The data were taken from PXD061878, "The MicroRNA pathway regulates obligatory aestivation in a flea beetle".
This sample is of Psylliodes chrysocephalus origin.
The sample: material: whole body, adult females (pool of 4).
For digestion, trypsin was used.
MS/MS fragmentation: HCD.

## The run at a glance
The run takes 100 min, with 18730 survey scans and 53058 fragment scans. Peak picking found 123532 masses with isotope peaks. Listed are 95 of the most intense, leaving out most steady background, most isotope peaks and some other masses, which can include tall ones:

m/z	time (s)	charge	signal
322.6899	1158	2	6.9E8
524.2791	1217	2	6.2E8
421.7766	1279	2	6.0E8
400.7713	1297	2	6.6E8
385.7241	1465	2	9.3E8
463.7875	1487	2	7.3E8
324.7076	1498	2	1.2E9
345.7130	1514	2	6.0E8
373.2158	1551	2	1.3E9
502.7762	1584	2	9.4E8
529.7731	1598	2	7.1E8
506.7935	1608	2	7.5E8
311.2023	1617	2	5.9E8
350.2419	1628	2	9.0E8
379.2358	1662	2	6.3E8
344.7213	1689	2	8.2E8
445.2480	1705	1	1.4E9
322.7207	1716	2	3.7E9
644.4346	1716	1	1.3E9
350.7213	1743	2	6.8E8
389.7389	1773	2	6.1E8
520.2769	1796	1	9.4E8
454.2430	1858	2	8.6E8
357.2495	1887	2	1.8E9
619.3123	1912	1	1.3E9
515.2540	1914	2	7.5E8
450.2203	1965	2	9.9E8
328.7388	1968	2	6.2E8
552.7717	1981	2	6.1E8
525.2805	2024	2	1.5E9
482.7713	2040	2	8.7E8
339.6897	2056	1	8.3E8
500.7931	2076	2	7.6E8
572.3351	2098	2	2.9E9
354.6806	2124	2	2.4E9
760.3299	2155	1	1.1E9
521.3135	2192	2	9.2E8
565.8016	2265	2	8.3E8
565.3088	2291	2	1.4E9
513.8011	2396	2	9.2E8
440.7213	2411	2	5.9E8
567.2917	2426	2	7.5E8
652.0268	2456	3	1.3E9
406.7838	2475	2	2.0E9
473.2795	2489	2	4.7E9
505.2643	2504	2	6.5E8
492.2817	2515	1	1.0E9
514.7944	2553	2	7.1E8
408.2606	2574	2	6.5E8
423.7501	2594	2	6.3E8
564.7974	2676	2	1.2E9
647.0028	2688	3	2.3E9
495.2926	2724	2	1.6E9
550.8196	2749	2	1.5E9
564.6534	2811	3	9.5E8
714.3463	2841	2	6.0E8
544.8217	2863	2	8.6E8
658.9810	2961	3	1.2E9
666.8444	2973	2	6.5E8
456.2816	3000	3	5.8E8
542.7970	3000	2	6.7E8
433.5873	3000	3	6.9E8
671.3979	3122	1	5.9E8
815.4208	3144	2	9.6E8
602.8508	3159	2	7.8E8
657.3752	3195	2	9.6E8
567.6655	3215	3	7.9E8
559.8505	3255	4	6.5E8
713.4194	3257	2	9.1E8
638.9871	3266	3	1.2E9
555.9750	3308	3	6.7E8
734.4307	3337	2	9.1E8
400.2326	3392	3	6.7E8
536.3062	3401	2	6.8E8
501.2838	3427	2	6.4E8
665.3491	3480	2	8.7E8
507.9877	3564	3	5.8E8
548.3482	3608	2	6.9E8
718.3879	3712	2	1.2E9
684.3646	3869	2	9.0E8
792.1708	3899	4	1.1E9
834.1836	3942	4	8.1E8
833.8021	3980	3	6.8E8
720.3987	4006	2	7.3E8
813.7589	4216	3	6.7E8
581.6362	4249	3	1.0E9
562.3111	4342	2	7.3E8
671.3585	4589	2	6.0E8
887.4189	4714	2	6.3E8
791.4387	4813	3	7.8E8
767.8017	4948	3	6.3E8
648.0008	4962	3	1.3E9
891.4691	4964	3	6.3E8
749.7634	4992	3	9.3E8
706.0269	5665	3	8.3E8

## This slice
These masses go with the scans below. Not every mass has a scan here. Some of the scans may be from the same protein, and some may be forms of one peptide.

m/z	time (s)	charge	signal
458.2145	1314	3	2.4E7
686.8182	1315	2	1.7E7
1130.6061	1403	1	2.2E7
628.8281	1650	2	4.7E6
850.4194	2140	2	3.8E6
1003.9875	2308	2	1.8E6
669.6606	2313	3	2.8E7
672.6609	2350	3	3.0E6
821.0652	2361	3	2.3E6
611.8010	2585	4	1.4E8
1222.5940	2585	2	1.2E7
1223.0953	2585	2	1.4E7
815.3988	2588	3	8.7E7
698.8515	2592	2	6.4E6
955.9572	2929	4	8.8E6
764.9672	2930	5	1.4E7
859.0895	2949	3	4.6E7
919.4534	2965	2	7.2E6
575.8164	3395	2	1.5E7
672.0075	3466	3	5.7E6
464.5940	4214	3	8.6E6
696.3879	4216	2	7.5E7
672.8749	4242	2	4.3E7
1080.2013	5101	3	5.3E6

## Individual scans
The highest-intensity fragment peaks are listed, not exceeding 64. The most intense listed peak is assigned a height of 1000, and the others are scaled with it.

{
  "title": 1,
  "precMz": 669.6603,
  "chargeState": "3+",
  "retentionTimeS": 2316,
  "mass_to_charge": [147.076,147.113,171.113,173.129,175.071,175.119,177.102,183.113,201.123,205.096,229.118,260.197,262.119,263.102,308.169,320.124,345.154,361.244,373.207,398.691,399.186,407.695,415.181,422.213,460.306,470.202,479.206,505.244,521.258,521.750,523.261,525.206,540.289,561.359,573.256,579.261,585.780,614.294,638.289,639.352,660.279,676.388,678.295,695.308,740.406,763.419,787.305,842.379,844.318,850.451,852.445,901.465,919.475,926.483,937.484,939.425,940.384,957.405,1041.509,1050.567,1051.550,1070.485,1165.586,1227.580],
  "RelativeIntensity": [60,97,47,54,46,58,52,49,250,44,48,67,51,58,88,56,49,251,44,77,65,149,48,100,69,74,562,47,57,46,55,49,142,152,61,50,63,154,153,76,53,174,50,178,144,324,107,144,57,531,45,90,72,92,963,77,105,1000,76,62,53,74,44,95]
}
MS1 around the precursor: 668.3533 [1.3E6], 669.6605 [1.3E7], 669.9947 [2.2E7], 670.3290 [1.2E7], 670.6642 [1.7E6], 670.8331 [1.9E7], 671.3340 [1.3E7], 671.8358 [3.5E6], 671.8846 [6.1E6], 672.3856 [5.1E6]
Fragment annotation:
| m/z | ion |
|---|---|
| 147.113 | y1+ |
| 260.197 | y2+ |
| 361.244 | y3+ |
| 561.359 | y5+ |
| 676.388 | y6+ |
| 763.419 | y7+ |
| 850.451 | y8+ |
| 937.484 | y9+ |
| 1050.567 | y10+ |
| 1165.586 | y11+ |
| 171.113 | b2+ |
| 308.169 | b3+ |
| 422.213 | b4+ |
| 523.261 | b5+ |
| 638.289 | b6+ |
| 695.308 | b7+ |
| 842.379 | b8+ |
| 957.405 | b9+ |
| 479.206 | b9++ |
| 1070.485 | b10+ |
| 579.261 | b11++ |
| 373.207 | y7-H2O++ |
| 919.475 | y9-H2O+ |
| 940.384 | b9-NH3+ |
| 470.202 | b9-H2O++ |
| 147.076 | int SS-CO |
| 173.129 | int IS-CO |
| 175.071 | int SS |
| 177.102 | int GF-CO |
| 183.113 | int IS-H2O |
| 201.123 | int IS |
| 205.096 | int GF |
| 229.118 | int DI |
| 263.102 | int FD |
| 320.124 | int DGF |
Proposed peptide: LGHNTDGFDISSSDTVTIK, probability 99%
From: a variant or close relative of endo-polygalacturonase (PSYICH_LOCUS1998, A0A9P0CI89)

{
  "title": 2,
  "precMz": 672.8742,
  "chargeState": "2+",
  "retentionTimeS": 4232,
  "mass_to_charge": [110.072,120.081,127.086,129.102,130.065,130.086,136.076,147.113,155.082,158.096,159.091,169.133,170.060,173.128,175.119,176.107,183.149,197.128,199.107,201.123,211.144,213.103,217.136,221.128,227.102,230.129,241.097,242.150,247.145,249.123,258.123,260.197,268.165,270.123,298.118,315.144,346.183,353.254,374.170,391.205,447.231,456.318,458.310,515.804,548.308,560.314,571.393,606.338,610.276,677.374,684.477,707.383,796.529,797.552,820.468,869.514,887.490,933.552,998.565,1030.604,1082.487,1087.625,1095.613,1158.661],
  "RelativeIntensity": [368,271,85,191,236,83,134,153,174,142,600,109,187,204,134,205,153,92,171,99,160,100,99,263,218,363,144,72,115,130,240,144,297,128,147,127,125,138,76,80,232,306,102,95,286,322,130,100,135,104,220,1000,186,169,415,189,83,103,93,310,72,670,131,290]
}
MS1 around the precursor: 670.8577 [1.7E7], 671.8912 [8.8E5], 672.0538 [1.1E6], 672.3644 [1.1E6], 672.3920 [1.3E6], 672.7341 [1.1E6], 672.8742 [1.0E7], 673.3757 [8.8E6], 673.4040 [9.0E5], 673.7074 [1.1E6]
Fragment annotation:
| m/z | ion |
|---|---|
| 175.119 | y1+ |
| 346.183 | y3+ |
| 447.231 | y4+ |
| 560.314 | y5+ |
| 707.383 | y6+ |
| 820.468 | y7+ |
| 933.552 | y8+ |
| 1030.604 | y9+ |
| 515.804 | y9++ |
| 1087.625 | y10+ |
| 1158.661 | y11+ |
| 258.123 | b2+ |
| 315.144 | b3+ |
| 230.129 | a2+ |
| 127.086 | int GP-CO |
| 155.082 | int GP |
| 183.149 | int PL-CO |
| 211.144 | int PL |
| 268.165 | int GPL |
| 120.081 | F immonium |
| 159.091 | W immonium |
Proposed peptide: WAGPLIFITGNR, probability 99%
From: a variant or close relative of endo-polygalacturonase (PSYICH_LOCUS1998, A0A9P0CI89)

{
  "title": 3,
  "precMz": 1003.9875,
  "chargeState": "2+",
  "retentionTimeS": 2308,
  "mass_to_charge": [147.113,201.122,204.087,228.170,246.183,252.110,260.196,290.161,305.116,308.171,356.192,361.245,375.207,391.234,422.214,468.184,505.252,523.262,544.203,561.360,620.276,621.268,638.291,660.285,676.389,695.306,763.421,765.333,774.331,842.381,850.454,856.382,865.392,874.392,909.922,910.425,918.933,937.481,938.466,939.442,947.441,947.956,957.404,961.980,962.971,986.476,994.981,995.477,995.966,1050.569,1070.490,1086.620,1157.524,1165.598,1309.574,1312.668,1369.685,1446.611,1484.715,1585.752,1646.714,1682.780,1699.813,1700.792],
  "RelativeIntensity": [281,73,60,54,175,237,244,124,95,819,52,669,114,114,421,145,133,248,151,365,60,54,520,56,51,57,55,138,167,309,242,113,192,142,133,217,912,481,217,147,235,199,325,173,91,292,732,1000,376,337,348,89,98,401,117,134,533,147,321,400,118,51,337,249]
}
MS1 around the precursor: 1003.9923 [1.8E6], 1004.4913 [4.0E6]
Same neutral mass as scan 1, at another charge and at about the same time. Recurring here: that scan's y3+, y5+, y6+, y7+, y8+, y9+, y10+ and y11+.
Fragment annotation:
| m/z | ion |
|---|---|
| 147.113 | y1+ |
| 260.196 | y2+ |
| 361.245 | y3+ |
| 561.360 | y5+ |
| 676.389 | y6+ |
| 763.421 | y7+ |
| 850.454 | y8+ |
| 937.481 | y9+ |
| 1050.569 | y10+ |
| 1165.598 | y11+ |
| 1312.668 | y12+ |
| 1369.685 | y13+ |
| 1484.715 | y14+ |
| 1585.752 | y15+ |
| 1699.813 | y16+ |
| 918.933 | y17++ |
| 947.441 | y18++ |
| 308.171 | b3+ |
| 422.214 | b4+ |
| 523.262 | b5+ |
| 638.291 | b6+ |
| 695.306 | b7+ |
| 842.381 | b8+ |
| 957.404 | b9+ |
| 1070.490 | b10+ |
| 1157.524 | b11+ |
| 1446.611 | b14+ |
| 774.331 | b15++ |
| 1646.714 | b16+ |
| 874.392 | b17++ |
| 1682.780 | y16-NH3+ |
| 909.922 | y17-H2O++ |
| 910.425 | y17-NH3++ |
| 290.161 | b3-H2O+ |
| 505.252 | b5-H2O+ |
| 620.276 | b6-H2O+ |
| 621.268 | b6-NH3+ |
| 765.333 | b15-H2O++ |
| 865.392 | b17-H2O++ |
| 994.981 | p-H2O++ |
| 995.477 | p-NH3++ |
| 201.122 | int IS |
| 252.110 | int HN |
| 468.184 | int HNTD |
Proposed peptide: LGHNTDGFDISSSDTVTIK, probability 99%
From: a variant or close relative of endo-polygalacturonase (PSYICH_LOCUS1998, A0A9P0CI89)

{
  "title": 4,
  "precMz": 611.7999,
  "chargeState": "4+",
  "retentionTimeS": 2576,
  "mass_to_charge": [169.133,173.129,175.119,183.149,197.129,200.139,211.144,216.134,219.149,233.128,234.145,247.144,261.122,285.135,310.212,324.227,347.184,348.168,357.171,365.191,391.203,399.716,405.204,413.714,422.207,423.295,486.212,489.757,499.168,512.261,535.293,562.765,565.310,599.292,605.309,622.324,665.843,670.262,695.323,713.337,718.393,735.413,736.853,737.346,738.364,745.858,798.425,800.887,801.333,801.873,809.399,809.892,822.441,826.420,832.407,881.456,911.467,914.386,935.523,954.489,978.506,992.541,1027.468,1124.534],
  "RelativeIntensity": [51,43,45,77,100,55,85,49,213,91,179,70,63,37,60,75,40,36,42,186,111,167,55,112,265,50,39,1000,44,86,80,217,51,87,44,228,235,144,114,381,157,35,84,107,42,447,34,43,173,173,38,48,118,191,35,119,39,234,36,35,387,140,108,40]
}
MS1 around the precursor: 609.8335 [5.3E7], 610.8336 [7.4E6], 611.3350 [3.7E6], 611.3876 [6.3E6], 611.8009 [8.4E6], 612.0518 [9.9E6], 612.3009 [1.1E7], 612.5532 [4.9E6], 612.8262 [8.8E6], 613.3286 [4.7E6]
Fragment annotation:
| m/z | ion |
|---|---|
| 234.145 | y2+ |
| 422.207 | y4+ |
| 535.293 | y5+ |
| 622.324 | y6+ |
| 735.413 | y7+ |
| 822.441 | y8+ |
| 935.523 | y9+ |
| 992.541 | y10+ |
| 565.310 | y11++ |
| 665.843 | y14++ |
| 745.858 | y15++ |
| 809.892 | y16++ |
| 365.191 | b3+ |
| 512.261 | b4+ |
| 599.292 | b5+ |
| 713.337 | b6+ |
| 357.171 | b6++ |
| 826.420 | b7+ |
| 413.714 | b7++ |
| 954.489 | b8+ |
| 216.134 | y2-H2O+ |
| 736.853 | y15-H2O++ |
| 737.346 | y15-NH3++ |
| 800.887 | y16-H2O++ |
| 347.184 | b3-H2O+ |
| 348.168 | b3-NH3+ |
| 695.323 | b6-H2O+ |
| 809.399 | b7-NH3+ |
| 405.204 | b7-NH3++ |
| 200.139 | a2+ |
| 798.425 | a7+ |
| 285.135 | int HF |
| 486.212 | int HFSN |
Proposed peptide: NLHFSNLQC(+57.02)SGGHGLSLSIGMSK, probability 99%
From: endo-polygalacturonase (PSYICH_LOCUS1998, A0A9P0CI89)

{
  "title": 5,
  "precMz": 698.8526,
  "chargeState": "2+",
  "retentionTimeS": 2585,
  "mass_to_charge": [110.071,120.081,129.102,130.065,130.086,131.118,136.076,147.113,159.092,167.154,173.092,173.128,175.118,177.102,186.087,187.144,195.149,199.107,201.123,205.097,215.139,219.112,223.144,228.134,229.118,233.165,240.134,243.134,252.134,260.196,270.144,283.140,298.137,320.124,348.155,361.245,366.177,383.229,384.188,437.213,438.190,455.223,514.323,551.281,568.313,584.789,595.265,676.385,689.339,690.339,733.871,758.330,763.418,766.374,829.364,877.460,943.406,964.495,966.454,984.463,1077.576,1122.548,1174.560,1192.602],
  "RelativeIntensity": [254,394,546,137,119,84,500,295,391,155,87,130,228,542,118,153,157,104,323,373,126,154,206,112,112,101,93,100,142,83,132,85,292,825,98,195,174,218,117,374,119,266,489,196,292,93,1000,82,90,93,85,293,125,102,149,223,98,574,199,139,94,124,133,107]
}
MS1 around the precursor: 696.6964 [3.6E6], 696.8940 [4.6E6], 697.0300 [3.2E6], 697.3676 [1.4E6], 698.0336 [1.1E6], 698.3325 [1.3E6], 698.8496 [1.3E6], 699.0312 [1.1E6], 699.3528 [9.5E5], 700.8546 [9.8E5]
Fragment annotation:
| m/z | ion |
|---|---|
| 147.113 | y1+ |
| 260.196 | y2+ |
| 361.245 | y3+ |
| 676.385 | y6+ |
| 763.418 | y7+ |
| 877.460 | y8+ |
| 964.495 | y9+ |
| 1077.576 | y10+ |
| 1192.602 | y11+ |
| 205.097 | b2+ |
| 320.124 | b3+ |
| 129.102 | y1-H2O+ |
| 130.086 | y1-NH3+ |
| 177.102 | a2+ |
| 690.339 | p-NH3++ |
| 120.081 | F immonium |
Proposed peptide: GFDLSNSDTVTIK, probability 99%
From: endo-polygalacturonase (PSYICH_LOCUS1998, A0A9P0CI89)

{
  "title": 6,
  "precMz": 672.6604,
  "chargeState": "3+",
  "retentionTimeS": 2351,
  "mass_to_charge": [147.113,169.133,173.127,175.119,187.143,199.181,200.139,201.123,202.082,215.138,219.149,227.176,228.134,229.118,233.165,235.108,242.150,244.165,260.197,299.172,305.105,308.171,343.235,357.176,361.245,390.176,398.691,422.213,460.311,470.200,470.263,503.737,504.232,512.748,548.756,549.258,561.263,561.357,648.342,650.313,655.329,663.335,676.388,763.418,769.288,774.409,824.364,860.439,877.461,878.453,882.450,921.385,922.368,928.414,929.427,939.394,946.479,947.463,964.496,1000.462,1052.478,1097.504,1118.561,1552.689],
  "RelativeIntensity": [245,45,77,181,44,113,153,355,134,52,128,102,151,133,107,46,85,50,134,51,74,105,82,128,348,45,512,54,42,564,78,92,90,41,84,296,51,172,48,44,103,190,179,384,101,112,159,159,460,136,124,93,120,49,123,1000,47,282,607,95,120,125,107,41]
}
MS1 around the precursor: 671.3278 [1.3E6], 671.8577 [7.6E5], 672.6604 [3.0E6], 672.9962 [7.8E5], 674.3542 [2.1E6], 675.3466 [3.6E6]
Against scan 5, the neutral mass is about 619.27 Da heavier. Shared peaks include scan 5's y1+, y2+, y3+, y6+, y7+, y8+ and y9+. Shifted by that mass: scan 5's b2+ to 824.364 (b8+ here), b3+ to 939.394 (b9+ here).
Fragment annotation:
| m/z | ion |
|---|---|
| 147.113 | y1+ |
| 260.197 | y2+ |
| 361.245 | y3+ |
| 460.311 | y4+ |
| 561.357 | y5+ |
| 676.388 | y6+ |
| 763.418 | y7+ |
| 877.461 | y8+ |
| 964.496 | y9+ |
| 308.171 | b3+ |
| 422.213 | b4+ |
| 824.364 | b8+ |
| 939.394 | b9+ |
| 470.200 | b9++ |
| 1052.478 | b10+ |
| 343.235 | y3-H2O+ |
| 860.439 | y8-NH3+ |
| 946.479 | y9-H2O+ |
| 947.463 | y9-NH3+ |
| 921.385 | b9-H2O+ |
| 922.368 | b9-NH3+ |
| 561.263 | b11-H2O++ |
| 173.127 | int LS-CO |
| 187.143 | int TI-CO |
| 201.123 | int LS |
| 202.082 | int SN |
| 215.138 | int TI |
| 229.118 | int DL |
Proposed peptide: LGHNTD(-18.01)GFDLSNSDTVTIK, probability 65% or LGHNT(-18.01)DGFDLSNSDTVTIK, probability 15% or LGHNTDGFD(-18.01)LSNSDTVTIK, probability 10% or none of these, probability 10%
From: endo-polygalacturonase (PSYICH_LOCUS1998, A0A9P0CI89)

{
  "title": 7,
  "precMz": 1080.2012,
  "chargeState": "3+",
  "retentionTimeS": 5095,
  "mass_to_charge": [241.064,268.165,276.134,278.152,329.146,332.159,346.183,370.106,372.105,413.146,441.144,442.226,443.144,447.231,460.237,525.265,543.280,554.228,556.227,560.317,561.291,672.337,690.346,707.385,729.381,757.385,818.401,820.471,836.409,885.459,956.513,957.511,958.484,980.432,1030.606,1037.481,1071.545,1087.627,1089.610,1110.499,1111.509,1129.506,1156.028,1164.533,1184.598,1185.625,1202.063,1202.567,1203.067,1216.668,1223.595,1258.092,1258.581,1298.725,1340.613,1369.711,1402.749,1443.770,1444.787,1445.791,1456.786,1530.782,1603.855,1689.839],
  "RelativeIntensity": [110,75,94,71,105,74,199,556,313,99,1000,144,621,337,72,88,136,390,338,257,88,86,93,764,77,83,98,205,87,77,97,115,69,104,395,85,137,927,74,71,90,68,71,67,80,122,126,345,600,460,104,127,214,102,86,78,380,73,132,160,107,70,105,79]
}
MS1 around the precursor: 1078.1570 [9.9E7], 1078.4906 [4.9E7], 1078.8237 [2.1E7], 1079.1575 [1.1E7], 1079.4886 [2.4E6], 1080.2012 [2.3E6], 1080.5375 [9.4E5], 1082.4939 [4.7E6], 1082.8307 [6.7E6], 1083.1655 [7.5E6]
Fragment annotation:
| m/z | ion |
|---|---|
| 346.183 | y3+ |
| 447.231 | y4+ |
| 560.317 | y5+ |
| 707.385 | y6+ |
| 820.471 | y7+ |
| 1030.606 | y9+ |
| 1087.627 | y10+ |
| 1216.668 | y11+ |
| 1402.749 | y12+ |
| 460.237 | b5+ |
| 561.291 | b6+ |
| 836.409 | b8+ |
| 329.146 | b4-H2O+ |
| 442.226 | b5-H2O+ |
| 543.280 | b6-H2O+ |
| 690.346 | b7-H2O+ |
| 818.401 | b8-H2O+ |
| 268.165 | int GPL |
Proposed peptide: SGTTLTFQGTTSFGYGTKWEGPLIFITGNR picked at isotope +1, probability 75% or SGTTLTFQ(+0.98)GTTSFGYGTKWEGPLIFITGNR, probability 15%
From: a variant or close relative of endo-polygalacturonase (PSYICH_LOCUS1998, A0A9P0CI89)

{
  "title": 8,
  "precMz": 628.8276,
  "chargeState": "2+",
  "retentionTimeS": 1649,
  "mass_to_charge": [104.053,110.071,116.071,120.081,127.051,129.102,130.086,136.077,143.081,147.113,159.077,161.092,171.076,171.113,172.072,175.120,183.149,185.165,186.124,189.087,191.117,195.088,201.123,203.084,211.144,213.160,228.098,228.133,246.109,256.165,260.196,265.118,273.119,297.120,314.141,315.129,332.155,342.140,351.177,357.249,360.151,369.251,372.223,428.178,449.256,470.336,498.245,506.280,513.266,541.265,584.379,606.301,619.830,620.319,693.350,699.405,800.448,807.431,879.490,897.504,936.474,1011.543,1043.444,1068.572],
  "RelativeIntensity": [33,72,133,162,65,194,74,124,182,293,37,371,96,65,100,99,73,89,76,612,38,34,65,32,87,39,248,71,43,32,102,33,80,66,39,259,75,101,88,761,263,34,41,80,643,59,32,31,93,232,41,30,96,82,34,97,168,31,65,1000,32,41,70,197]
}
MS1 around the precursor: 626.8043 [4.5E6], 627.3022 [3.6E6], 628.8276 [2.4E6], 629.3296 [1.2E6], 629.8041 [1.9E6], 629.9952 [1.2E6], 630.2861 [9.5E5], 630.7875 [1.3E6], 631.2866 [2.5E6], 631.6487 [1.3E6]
Fragment annotation:
| m/z | ion |
|---|---|
| 147.113 | y1+ |
| 260.196 | y2+ |
| 357.249 | y3+ |
| 470.336 | y4+ |
| 584.379 | y5+ |
| 699.405 | y6+ |
| 800.448 | y7+ |
| 897.504 | y8+ |
| 449.256 | y8++ |
| 1011.543 | y9+ |
| 506.280 | y9++ |
| 1068.572 | y10+ |
| 189.087 | b2+ |
| 246.109 | b3+ |
| 360.151 | b4+ |
| 129.102 | y1-H2O+ |
| 130.086 | y1-NH3+ |
| 879.490 | y8-H2O+ |
| 171.076 | b2-H2O+ |
| 228.098 | b3-H2O+ |
| 342.140 | b4-H2O+ |
| 161.092 | a2+ |
| 332.155 | a4+ |
| 620.319 | p-NH3++ |
| 159.077 | int TG |
| 172.072 | int GN |
| 183.149 | int IP-CO |
| 211.144 | int IP |
| 228.133 | int NI |
| 273.119 | int TGN |
| 428.178 | int NPTN(+0.98) |
| 541.265 | int PTN(+0.98)NI |
Proposed peptide: STGNPTN(+0.98)NIPIK, probability 95% or STGNPTNN(+0.98)IPIK, probability 5%
From: endo-polygalacturonase (PSYICH_LOCUS1998, A0A9P0CI89)

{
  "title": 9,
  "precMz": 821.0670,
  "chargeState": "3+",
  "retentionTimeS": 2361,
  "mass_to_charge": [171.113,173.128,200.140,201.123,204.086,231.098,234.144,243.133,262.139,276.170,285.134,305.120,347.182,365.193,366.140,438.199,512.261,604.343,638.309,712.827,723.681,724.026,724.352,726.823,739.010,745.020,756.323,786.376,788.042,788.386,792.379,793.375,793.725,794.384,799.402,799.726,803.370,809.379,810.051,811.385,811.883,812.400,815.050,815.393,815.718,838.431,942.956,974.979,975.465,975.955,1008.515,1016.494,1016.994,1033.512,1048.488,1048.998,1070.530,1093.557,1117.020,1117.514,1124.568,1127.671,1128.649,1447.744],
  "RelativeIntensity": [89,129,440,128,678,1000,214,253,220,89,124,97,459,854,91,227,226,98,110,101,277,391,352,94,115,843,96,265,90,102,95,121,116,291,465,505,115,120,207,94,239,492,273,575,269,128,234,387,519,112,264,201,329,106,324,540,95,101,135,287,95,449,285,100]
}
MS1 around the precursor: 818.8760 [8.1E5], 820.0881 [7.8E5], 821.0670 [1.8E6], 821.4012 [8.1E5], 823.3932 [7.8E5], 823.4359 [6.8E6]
Fragment annotation:
| m/z | ion |
|---|---|
| 234.144 | y2+ |
| 438.199 | y4+ |
| 638.309 | y6+ |
| 838.431 | y8+ |
| 974.979 | y19++ |
| 1048.488 | y20++ |
| 1117.020 | y21++ |
| 745.020 | y21+++ |
| 365.193 | b3+ |
| 512.261 | b4+ |
| 726.823 | b13++ |
| 811.883 | b15++ |
| 942.956 | y19-CH4SO++ |
| 1016.494 | y20-CH4SO++ |
| 347.182 | b3-H2O+ |
| 809.379 | b7-NH3+ |
| 803.370 | b15-NH3++ |
| 200.140 | a2+ |
| 815.050 | p-NH3+++ |
| 1016.994 | y20-CH4SO++ iso1 |
| 1048.998 | y20++ iso1 |
| 1117.514 | y21++ iso1 |
Proposed peptide: NLHFSNLQC(+57.02)SGGHGLSLSIGM(+15.99)SK picked at isotope +1, probability 90%
From: endo-polygalacturonase (PSYICH_LOCUS1998, A0A9P0CI89)

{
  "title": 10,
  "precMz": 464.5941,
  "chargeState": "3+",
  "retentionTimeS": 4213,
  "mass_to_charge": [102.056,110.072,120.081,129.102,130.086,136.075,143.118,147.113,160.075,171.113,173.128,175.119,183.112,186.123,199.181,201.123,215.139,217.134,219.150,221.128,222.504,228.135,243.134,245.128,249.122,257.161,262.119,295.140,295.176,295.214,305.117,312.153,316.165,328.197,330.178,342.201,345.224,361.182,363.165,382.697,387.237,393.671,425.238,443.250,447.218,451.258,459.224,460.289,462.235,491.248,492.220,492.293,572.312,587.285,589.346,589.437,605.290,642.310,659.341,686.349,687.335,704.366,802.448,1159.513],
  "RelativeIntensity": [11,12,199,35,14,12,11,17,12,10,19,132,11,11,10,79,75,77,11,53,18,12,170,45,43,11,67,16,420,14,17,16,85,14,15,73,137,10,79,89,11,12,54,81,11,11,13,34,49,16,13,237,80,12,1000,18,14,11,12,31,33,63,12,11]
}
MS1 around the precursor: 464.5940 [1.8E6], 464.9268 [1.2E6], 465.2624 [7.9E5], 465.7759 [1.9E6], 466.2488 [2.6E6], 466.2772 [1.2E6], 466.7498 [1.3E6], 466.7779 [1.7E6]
Fragment annotation:
| m/z | ion |
|---|---|
| 175.119 | y1+ |
| 345.224 | y3+ |
| 492.293 | y4+ |
| 589.346 | y5+ |
| 295.176 | y5++ |
| 243.134 | b2+ |
| 342.201 | b3+ |
| 443.250 | b4+ |
| 704.366 | b6+ |
| 257.161 | y2-NH3+ |
| 328.197 | y3-NH3+ |
| 425.238 | b4-H2O+ |
| 572.312 | b5-H2O+ |
| 686.349 | b6-H2O+ |
| 687.335 | b6-NH3+ |
| 215.139 | a2+ |
| 143.118 | int AV-CO |
| 171.113 | int AV |
| 173.128 | int VT-CO |
| 183.112 | int VT-H2O |
| 201.123 | int VT |
| 217.134 | int PF-CO |
| 221.128 | int TF-CO |
| 245.128 | int PF |
| 249.122 | int TF |
| 262.119 | int FN |
| 316.165 | int PFA |
| 363.165 | int TFN |
| 462.235 | int VTFN |
| 102.056 | E immonium |
| 120.081 | F immonium |
Proposed peptide: LEVTFNVPFAVR, probability 99%
From: Apolipoprotein D (PSYICH_LOCUS11303, A0A9P0CYY9)

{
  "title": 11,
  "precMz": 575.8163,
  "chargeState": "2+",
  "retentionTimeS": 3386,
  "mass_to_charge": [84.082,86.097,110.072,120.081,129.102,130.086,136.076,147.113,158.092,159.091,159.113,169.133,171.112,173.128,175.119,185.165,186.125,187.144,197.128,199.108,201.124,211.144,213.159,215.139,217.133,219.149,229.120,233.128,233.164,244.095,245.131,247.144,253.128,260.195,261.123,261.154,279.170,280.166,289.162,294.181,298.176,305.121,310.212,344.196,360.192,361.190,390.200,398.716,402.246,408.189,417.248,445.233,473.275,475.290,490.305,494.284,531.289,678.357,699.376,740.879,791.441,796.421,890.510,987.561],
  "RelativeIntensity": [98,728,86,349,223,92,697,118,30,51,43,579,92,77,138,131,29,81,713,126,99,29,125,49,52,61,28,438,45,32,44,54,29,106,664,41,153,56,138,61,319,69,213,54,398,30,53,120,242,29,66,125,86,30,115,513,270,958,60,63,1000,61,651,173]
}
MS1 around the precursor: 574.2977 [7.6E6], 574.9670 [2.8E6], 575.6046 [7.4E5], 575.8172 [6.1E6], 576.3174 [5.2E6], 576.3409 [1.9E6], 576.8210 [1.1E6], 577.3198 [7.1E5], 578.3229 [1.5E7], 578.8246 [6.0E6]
Fragment annotation:
| m/z | ion |
|---|---|
| 175.119 | y1+ |
| 289.162 | y3+ |
| 402.246 | y4+ |
| 531.289 | y5+ |
| 678.357 | y6+ |
| 791.441 | y7+ |
| 890.510 | y8+ |
| 987.561 | y9+ |
| 494.284 | y9++ |
| 261.123 | b2+ |
| 360.192 | b3+ |
| 473.275 | b4+ |
| 158.092 | y1-NH3+ |
| 233.128 | a2+ |
| 169.133 | int PV-CO |
| 171.112 | int IG |
| 185.165 | int VI-CO |
| 197.128 | int PV |
| 213.159 | int VI |
| 310.212 | int PVI |
| 390.200 | int IFE |
| 86.097 | L/I immonium |
| 120.081 | F immonium |
| 136.076 | Y immonium |
Proposed peptide: YPVIFEIGGR, probability 99%
From: Apolipoprotein D (PSYICH_LOCUS11303, A0A9P0CYY9)

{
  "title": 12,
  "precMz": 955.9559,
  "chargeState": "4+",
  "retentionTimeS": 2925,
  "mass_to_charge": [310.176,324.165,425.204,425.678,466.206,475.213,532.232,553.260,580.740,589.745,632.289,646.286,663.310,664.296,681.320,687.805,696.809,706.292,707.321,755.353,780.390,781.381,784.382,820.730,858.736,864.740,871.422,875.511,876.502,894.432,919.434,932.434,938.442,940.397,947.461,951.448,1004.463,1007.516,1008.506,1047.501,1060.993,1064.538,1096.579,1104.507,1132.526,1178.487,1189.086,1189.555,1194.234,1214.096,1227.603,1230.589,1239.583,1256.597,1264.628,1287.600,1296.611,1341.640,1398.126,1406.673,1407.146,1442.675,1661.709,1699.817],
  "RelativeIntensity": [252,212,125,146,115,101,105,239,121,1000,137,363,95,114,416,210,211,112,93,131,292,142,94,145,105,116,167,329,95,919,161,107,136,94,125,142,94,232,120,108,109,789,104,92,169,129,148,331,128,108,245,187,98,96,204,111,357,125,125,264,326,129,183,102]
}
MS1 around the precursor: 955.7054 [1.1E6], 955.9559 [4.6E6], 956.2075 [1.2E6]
Fragment annotation:
| m/z | ion |
|---|---|
| 310.176 | y2+ |
| 425.204 | y3+ |
| 553.260 | y4+ |
| 681.320 | y5+ |
| 780.390 | y6+ |
| 894.432 | y7+ |
| 1007.516 | y8+ |
| 1064.538 | y9+ |
| 1227.603 | y10+ |
| 1341.640 | y11+ |
| 1442.675 | y12+ |
| 1699.817 | y15+ |
| 1214.096 | y21++ |
| 1264.628 | y22++ |
| 1194.234 | y33+++ |
| 706.292 | b7+ |
| 425.678 | b9++ |
| 475.213 | b10++ |
| 532.232 | b11++ |
| 1178.487 | b12+ |
| 589.745 | b12++ |
| 646.286 | b13++ |
| 696.809 | b14++ |
| 707.321 | b20+++ |
| 1132.526 | b22++ |
| 755.353 | b22+++ |
| 1239.583 | b24++ |
| 1296.611 | b25++ |
| 864.740 | b25+++ |
| 663.310 | y5-H2O+ |
| 664.296 | y5-NH3+ |
| 1047.501 | y9-NH3+ |
| 466.206 | b10-H2O++ |
| 580.740 | b12-H2O++ |
| 687.805 | b14-H2O++ |
| 1230.589 | b24-H2O++ |
| 1287.600 | b25-H2O++ |
| 1398.126 | b27-NH3++ |
Proposed peptide: THSDAGHGSVNDITYSNIHLSGITNYGINVQQDYK picked at isotope +2, probability 95%
From: endo-polygalacturonase (PSYICH_LOCUS1998, A0A9P0CI89)

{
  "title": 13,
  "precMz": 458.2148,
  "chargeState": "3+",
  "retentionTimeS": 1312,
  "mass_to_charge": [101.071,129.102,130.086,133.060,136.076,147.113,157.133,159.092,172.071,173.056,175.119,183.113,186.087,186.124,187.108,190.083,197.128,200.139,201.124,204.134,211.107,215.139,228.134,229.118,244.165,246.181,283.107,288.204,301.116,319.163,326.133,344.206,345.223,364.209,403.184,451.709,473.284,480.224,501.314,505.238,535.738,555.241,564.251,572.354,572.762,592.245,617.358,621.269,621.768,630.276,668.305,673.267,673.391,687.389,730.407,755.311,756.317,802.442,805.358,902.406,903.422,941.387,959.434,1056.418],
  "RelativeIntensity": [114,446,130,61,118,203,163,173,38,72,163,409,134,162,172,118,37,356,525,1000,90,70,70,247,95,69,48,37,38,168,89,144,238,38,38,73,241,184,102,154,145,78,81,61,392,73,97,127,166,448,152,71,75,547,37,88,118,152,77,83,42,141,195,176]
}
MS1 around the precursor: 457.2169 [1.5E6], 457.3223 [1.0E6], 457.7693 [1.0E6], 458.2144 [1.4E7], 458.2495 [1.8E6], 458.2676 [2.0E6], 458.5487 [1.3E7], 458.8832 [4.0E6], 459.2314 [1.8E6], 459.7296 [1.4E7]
Fragment annotation:
| m/z | ion |
|---|---|
| 147.113 | y1+ |
| 204.134 | y2+ |
| 319.163 | y3+ |
| 505.238 | y4+ |
| 668.305 | y5+ |
| 805.358 | y6+ |
| 403.184 | y6++ |
| 902.406 | y7+ |
| 451.709 | y7++ |
| 959.434 | y8+ |
| 480.224 | y8++ |
| 572.762 | y10++ |
| 630.276 | y11++ |
| 229.118 | b2+ |
| 129.102 | y1-H2O+ |
| 130.086 | y1-NH3+ |
| 186.124 | y2-H2O+ |
| 187.108 | y2-NH3+ |
| 535.738 | y9-NH3++ |
| 564.251 | y10-NH3++ |
| 621.269 | y11-H2O++ |
| 621.768 | y11-NH3++ |
| 211.107 | b2-H2O+ |
| 201.124 | a2+ |
| 173.056 | int DG |
| 186.087 | int GQ |
| 301.116 | int DGQ |
| 101.071 | Q immonium |
| 136.076 | Y immonium |
| 159.092 | W immonium |
Proposed peptide: LDGQGPHYWDGK, probability 99%
From: endo-polygalacturonase (PSYICH_LOCUS1998, A0A9P0CI89)

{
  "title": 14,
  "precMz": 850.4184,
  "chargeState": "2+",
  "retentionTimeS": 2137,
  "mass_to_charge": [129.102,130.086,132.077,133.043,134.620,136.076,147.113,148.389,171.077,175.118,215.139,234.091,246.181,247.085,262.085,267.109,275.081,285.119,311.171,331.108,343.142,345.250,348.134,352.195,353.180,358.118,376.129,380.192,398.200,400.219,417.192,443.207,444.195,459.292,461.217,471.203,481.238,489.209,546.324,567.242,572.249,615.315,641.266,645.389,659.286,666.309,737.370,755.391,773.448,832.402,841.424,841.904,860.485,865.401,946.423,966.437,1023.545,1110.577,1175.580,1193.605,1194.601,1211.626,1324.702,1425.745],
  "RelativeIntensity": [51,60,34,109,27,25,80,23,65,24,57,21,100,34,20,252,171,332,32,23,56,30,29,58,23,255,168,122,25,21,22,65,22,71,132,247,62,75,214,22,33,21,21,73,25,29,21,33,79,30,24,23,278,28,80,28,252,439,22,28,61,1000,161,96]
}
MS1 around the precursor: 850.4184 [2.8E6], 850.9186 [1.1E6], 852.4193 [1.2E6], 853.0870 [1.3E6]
Fragment annotation:
| m/z | ion |
|---|---|
| 147.113 | y1+ |
| 246.181 | y2+ |
| 345.250 | y3+ |
| 459.292 | y4+ |
| 546.324 | y5+ |
| 645.389 | y6+ |
| 773.448 | y7+ |
| 860.485 | y8+ |
| 1023.545 | y9+ |
| 1110.577 | y10+ |
| 1211.626 | y11+ |
| 1324.702 | y12+ |
| 1425.745 | y13+ |
| 275.081 | b3+ |
| 376.129 | b4+ |
| 489.209 | b5+ |
| 129.102 | y1-H2O+ |
| 130.086 | y1-NH3+ |
| 1193.605 | y11-H2O+ |
| 1194.601 | y11-NH3+ |
| 358.118 | b4-H2O+ |
| 471.203 | b5-H2O+ |
| 572.249 | b6-H2O+ |
| 659.286 | b7-H2O+ |
| 247.085 | a3+ |
| 348.134 | a4+ |
| 461.217 | a5+ |
| 841.904 | p-NH3++ |
| 215.139 | int TI |
| 234.091 | int C(+57.02)T-CO |
| 262.085 | int C(+57.02)T |
| 400.219 | int VSNV |
| 133.043 | C(cam) immonium |
| 136.076 | Y immonium |
Proposed peptide: GGC(+57.02)TITSYSQVSNVVK, probability 99%
From: endo-polygalacturonase (PSYICH_LOCUS1998, A0A9P0CI89)

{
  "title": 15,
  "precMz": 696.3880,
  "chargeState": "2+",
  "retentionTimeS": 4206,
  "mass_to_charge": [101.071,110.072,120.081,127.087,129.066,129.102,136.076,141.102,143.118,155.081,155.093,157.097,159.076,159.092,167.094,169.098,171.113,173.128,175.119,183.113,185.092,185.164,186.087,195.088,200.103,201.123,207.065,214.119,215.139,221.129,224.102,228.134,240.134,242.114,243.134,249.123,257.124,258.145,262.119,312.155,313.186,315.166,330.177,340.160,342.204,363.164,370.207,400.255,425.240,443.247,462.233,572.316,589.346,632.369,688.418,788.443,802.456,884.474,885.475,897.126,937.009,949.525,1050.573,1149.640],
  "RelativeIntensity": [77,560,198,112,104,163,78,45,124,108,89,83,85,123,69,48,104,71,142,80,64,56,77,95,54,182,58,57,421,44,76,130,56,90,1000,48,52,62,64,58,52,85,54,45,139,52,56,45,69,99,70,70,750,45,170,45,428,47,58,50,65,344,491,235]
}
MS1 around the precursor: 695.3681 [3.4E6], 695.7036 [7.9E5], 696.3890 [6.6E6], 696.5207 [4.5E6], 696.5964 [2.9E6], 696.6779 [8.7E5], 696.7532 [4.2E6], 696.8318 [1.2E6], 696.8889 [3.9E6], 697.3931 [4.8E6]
Same neutral mass as scan 10, at another charge and at about the same time. Shared peaks include scan 10's b2+, b3+, b4+, y1+ and y5+.
Fragment annotation:
| m/z | ion |
|---|---|
| 175.119 | y1+ |
| 589.346 | y5+ |
| 688.418 | y6+ |
| 802.456 | y7+ |
| 949.525 | y8+ |
| 1050.573 | y9+ |
| 1149.640 | y10+ |
| 243.134 | b2+ |
| 342.204 | b3+ |
| 443.247 | b4+ |
| 425.240 | b4-H2O+ |
| 215.139 | a2+ |
| 143.118 | int AV-CO |
| 171.113 | int AV |
| 173.128 | int VT-CO |
| 183.113 | int VT-H2O |
| 201.123 | int VT |
| 214.119 | int NV |
| 221.129 | int TF-CO |
| 249.123 | int TF |
| 262.119 | int FN |
| 363.164 | int TFN |
| 462.233 | int VTFN |
| 120.081 | F immonium |
Proposed peptide: LEVTFNVPFAVR, probability 99%
From: Apolipoprotein D (PSYICH_LOCUS11303, A0A9P0CYY9)

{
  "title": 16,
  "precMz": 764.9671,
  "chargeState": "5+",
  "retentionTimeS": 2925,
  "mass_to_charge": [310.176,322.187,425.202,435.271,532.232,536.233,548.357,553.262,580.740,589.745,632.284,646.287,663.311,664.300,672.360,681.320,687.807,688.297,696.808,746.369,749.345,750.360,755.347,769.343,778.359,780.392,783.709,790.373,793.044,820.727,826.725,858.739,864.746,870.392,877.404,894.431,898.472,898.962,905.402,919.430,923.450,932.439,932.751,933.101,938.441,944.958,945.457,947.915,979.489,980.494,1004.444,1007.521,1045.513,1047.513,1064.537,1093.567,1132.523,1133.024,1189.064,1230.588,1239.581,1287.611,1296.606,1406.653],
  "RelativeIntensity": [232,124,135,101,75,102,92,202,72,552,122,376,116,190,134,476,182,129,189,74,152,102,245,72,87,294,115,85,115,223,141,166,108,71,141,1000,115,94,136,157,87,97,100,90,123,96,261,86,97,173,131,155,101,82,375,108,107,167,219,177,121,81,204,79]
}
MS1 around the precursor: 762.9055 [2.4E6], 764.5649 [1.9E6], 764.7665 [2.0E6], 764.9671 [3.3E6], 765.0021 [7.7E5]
Fragment annotation:
| m/z | ion |
|---|---|
| 310.176 | y2+ |
| 425.202 | y3+ |
| 553.262 | y4+ |
| 681.320 | y5+ |
| 780.392 | y6+ |
| 894.431 | y7+ |
| 1007.521 | y8+ |
| 1064.537 | y9+ |
| 532.232 | b11++ |
| 589.745 | b12++ |
| 646.287 | b13++ |
| 696.808 | b14++ |
| 1132.523 | b22++ |
| 755.347 | b22+++ |
| 1189.064 | b23++ |
| 793.044 | b23+++ |
| 1239.581 | b24++ |
| 826.725 | b24+++ |
| 1296.606 | b25++ |
| 864.746 | b25+++ |
| 1406.653 | b27++ |
| 536.233 | y4-NH3+ |
| 663.311 | y5-H2O+ |
| 664.300 | y5-NH3+ |
| 877.404 | y7-NH3+ |
| 1047.513 | y9-NH3+ |
| 580.740 | b12-H2O++ |
| 687.807 | b14-H2O++ |
| 688.297 | b14-NH3++ |
| 769.343 | b15-H2O++ |
| 1230.588 | b24-H2O++ |
| 1287.611 | b25-H2O++ |
| 1133.024 | b22++ iso1 |
Proposed peptide: THSDAGHGSVNDITYSNIHLSGITNYGINVQQDYK picked at isotope +2, probability 90%
From: endo-polygalacturonase (PSYICH_LOCUS1998, A0A9P0CI89)

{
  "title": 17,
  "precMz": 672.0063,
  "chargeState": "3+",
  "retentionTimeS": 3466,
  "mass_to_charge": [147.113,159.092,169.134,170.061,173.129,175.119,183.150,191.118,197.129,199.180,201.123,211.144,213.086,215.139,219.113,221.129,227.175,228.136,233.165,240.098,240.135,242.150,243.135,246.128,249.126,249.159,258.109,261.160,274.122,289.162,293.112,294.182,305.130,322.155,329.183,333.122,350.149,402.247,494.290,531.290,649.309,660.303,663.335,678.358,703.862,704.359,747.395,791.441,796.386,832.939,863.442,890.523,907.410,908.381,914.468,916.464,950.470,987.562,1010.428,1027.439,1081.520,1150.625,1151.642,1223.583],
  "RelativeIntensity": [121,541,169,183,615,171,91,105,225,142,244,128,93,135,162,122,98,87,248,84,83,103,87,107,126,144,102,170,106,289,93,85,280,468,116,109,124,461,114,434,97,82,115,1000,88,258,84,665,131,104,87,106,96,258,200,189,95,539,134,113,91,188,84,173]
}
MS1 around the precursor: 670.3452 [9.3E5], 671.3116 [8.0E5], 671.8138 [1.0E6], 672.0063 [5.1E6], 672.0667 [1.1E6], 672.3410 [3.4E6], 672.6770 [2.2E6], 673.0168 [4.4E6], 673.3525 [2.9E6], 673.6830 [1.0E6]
Compared with scan 11, this peptide measures about 863.38 Da heavier. Recurring here: that scan's y3+, y4+, y5+, y6+, y7+, y8+, y9+ and y9++. Shifted by that mass: that scan's b3+ to 1223.583 (b9+ here).
Fragment annotation:
| m/z | ion |
|---|---|
| 175.119 | y1+ |
| 289.162 | y3+ |
| 402.247 | y4+ |
| 531.290 | y5+ |
| 678.358 | y6+ |
| 791.441 | y7+ |
| 890.523 | y8+ |
| 987.562 | y9+ |
| 494.290 | y9++ |
| 1150.625 | y10+ |
| 832.939 | y14++ |
| 914.468 | y15++ |
| 350.149 | b2+ |
| 1027.439 | b7+ |
| 1223.583 | b9+ |
| 863.442 | b13++ |
| 1010.428 | b7-NH3+ |
| 322.155 | a2+ |
| 169.134 | int PV-CO |
| 197.129 | int PV |
| 215.139 | int EI-CO |
| 228.136 | int IGG |
| 233.165 | int IF-CO |
| 240.098 | int EQ-H2O |
| 243.135 | int EI |
| 258.109 | int EQ |
| 261.160 | int IF |
| 293.112 | int YE |
| 159.092 | W immonium |
Proposed peptide: WYEQEKYPVIFEIGGR, probability 99%
From: Apolipoprotein D (PSYICH_LOCUS11303, A0A9P0CYY9)

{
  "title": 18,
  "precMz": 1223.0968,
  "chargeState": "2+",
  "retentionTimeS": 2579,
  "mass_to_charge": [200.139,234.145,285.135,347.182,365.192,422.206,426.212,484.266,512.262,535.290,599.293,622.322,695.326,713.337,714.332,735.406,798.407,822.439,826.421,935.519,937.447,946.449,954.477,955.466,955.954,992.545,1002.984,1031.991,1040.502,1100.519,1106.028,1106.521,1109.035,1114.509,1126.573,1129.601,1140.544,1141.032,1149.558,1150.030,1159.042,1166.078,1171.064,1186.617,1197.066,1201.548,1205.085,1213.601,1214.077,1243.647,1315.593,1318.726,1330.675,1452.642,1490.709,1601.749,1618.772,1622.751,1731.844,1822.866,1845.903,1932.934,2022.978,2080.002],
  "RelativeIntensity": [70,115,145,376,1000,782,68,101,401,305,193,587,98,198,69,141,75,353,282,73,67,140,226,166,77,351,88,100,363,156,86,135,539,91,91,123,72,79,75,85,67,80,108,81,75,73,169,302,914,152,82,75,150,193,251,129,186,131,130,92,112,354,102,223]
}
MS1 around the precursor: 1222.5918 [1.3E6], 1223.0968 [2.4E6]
Fragment annotation:
| m/z | ion |
|---|---|
| 234.145 | y2+ |
| 422.206 | y4+ |
| 535.290 | y5+ |
| 622.322 | y6+ |
| 735.406 | y7+ |
| 822.439 | y8+ |
| 935.519 | y9+ |
| 992.545 | y10+ |
| 1129.601 | y11+ |
| 1186.617 | y12+ |
| 1243.647 | y13+ |
| 1330.675 | y14+ |
| 1490.709 | y15+ |
| 1618.772 | y16+ |
| 1731.844 | y17+ |
| 1845.903 | y18+ |
| 1932.934 | y19+ |
| 1109.035 | y21++ |
| 365.192 | b3+ |
| 512.262 | b4+ |
| 599.293 | b5+ |
| 713.337 | b6+ |
| 826.421 | b7+ |
| 954.477 | b8+ |
| 1114.509 | b9+ |
| 1201.548 | b10+ |
| 1315.593 | b12+ |
| 1452.642 | b13+ |
| 1622.751 | b15+ |
| 1822.866 | b17+ |
| 2022.978 | b19+ |
| 2080.002 | b20+ |
| 1040.502 | b20++ |
| 1106.028 | b21++ |
| 1601.749 | y16-NH3+ |
| 1100.519 | y21-NH3++ |
| 347.182 | b3-H2O+ |
| 695.326 | b6-H2O+ |
| 937.447 | b8-NH3+ |
| 946.449 | b18-H2O++ |
| 1002.984 | b19-H2O++ |
| 1031.991 | b20-NH3++ |
| 1140.544 | b22-H2O++ |
| 1141.032 | b22-NH3++ |
| 200.139 | a2+ |
| 484.266 | a4+ |
| 1214.077 | p-NH3++ |
| 285.135 | int HF |
| 1106.521 | b21++ iso1 |
Proposed peptide: NLHFSNLQC(+57.02)SGGHGLSLSIGMSK picked at isotope +1, probability 99%
From: endo-polygalacturonase (PSYICH_LOCUS1998, A0A9P0CI89)

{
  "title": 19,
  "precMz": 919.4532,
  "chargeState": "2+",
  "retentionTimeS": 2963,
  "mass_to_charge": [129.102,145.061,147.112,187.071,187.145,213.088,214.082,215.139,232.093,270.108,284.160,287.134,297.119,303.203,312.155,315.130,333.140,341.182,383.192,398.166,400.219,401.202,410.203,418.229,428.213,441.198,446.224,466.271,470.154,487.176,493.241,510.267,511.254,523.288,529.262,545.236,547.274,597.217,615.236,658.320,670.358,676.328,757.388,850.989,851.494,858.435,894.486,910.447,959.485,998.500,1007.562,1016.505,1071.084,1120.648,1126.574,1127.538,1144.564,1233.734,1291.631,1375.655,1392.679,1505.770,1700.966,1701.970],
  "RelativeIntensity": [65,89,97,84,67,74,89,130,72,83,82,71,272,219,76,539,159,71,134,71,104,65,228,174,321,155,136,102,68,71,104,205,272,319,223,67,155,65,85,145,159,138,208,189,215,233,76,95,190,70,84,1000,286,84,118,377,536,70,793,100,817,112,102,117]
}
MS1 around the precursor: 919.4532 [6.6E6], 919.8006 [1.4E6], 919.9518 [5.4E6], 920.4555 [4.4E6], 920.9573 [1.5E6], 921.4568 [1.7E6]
Fragment annotation:
| m/z | ion |
|---|---|
| 147.112 | y1+ |
| 303.203 | y3+ |
| 466.271 | y4+ |
| 523.288 | y5+ |
| 670.358 | y6+ |
| 757.388 | y7+ |
| 858.435 | y8+ |
| 959.485 | y9+ |
| 1016.505 | y10+ |
| 1144.564 | y11+ |
| 1291.631 | y12+ |
| 1392.679 | y13+ |
| 1505.770 | y14+ |
| 145.061 | b2+ |
| 232.093 | b3+ |
| 333.140 | b4+ |
| 446.224 | b5+ |
| 547.274 | b6+ |
| 129.102 | y1-H2O+ |
| 998.500 | y10-H2O+ |
| 1127.538 | y11-NH3+ |
| 1375.655 | y13-NH3+ |
| 214.082 | b3-H2O+ |
| 315.130 | b4-H2O+ |
| 428.213 | b5-H2O+ |
| 529.262 | b6-H2O+ |
| 676.328 | b7-H2O+ |
| 418.229 | a5+ |
| 910.447 | p-H2O++ |
| 187.145 | int TL-CO |
| 215.139 | int TL |
| 287.134 | int QGT |
Proposed peptide: SGSTLTFQGTTSFGYGVK, probability 99%
From: endo-polygalacturonase (PSYICH_LOCUS1998, A0A9P0CI89)

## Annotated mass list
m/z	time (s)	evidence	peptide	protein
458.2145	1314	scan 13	LDGQGPHYWDGK	endo-polygalacturonase (A0A9P0CI89)
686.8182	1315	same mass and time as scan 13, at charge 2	LDGQGPHYWDGK	endo-polygalacturonase (A0A9P0CI89)
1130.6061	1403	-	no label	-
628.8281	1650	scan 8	STGNPTN(+0.98)NIPIK (site uncertain)	endo-polygalacturonase (A0A9P0CI89)
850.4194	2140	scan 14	GGC(+57.02)TITSYSQVSNVVK	endo-polygalacturonase (A0A9P0CI89)
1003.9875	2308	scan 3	LGHNTDGFDISSSDTVTIK	a variant or close relative of endo-polygalacturonase (A0A9P0CI89)
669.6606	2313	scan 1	LGHNTDGFDISSSDTVTIK	a variant or close relative of endo-polygalacturonase (A0A9P0CI89)
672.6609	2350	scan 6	LGHNTD(-18.01)GFDLSNSDTVTIK (site uncertain)	endo-polygalacturonase (A0A9P0CI89)
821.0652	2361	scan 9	NLHFSNLQC(+57.02)SGGHGLSLSIGM(+15.99)SK picked at isotope +1	endo-polygalacturonase (A0A9P0CI89)
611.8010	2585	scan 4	NLHFSNLQC(+57.02)SGGHGLSLSIGMSK	endo-polygalacturonase (A0A9P0CI89)
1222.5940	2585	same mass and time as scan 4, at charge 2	NLHFSNLQC(+57.02)SGGHGLSLSIGMSK	endo-polygalacturonase (A0A9P0CI89)
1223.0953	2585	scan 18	NLHFSNLQC(+57.02)SGGHGLSLSIGMSK picked at isotope +1	endo-polygalacturonase (A0A9P0CI89)
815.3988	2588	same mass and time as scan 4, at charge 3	NLHFSNLQC(+57.02)SGGHGLSLSIGMSK	endo-polygalacturonase (A0A9P0CI89)
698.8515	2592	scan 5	GFDLSNSDTVTIK	endo-polygalacturonase (A0A9P0CI89)
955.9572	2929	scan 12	THSDAGHGSVNDITYSNIHLSGITNYGINVQQDYK picked at isotope +2	endo-polygalacturonase (A0A9P0CI89)
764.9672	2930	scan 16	THSDAGHGSVNDITYSNIHLSGITNYGINVQQDYK picked at isotope +2	endo-polygalacturonase (A0A9P0CI89)
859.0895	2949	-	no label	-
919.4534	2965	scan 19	SGSTLTFQGTTSFGYGVK	endo-polygalacturonase (A0A9P0CI89)
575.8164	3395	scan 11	YPVIFEIGGR	Apolipoprotein D (A0A9P0CYY9)
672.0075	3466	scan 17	WYEQEKYPVIFEIGGR	Apolipoprotein D (A0A9P0CYY9)
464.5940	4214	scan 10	LEVTFNVPFAVR	Apolipoprotein D (A0A9P0CYY9)
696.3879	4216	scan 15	LEVTFNVPFAVR	Apolipoprotein D (A0A9P0CYY9)
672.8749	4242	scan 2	WAGPLIFITGNR	a variant or close relative of endo-polygalacturonase (A0A9P0CI89)
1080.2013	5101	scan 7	SGTTLTFQGTTSFGYGTKWEGPLIFITGNR picked at isotope +1 (uncertain)	a variant or close relative of endo-polygalacturonase (A0A9P0CI89)

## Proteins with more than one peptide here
- Scans 1, 2, 3, 4, 5, 6, 7, 8, 9, 12, 13, 14, 16, 18 and 19: 11 peptides of endo-polygalacturonase (PSYICH_LOCUS1998, A0A9P0CI89) or of its close relatives.
- Scans 10, 11, 15 and 17: 3 peptides of Apolipoprotein D (PSYICH_LOCUS11303, A0A9P0CYY9). These scans cover residues 43-58 and 102-113 of its 183 residues.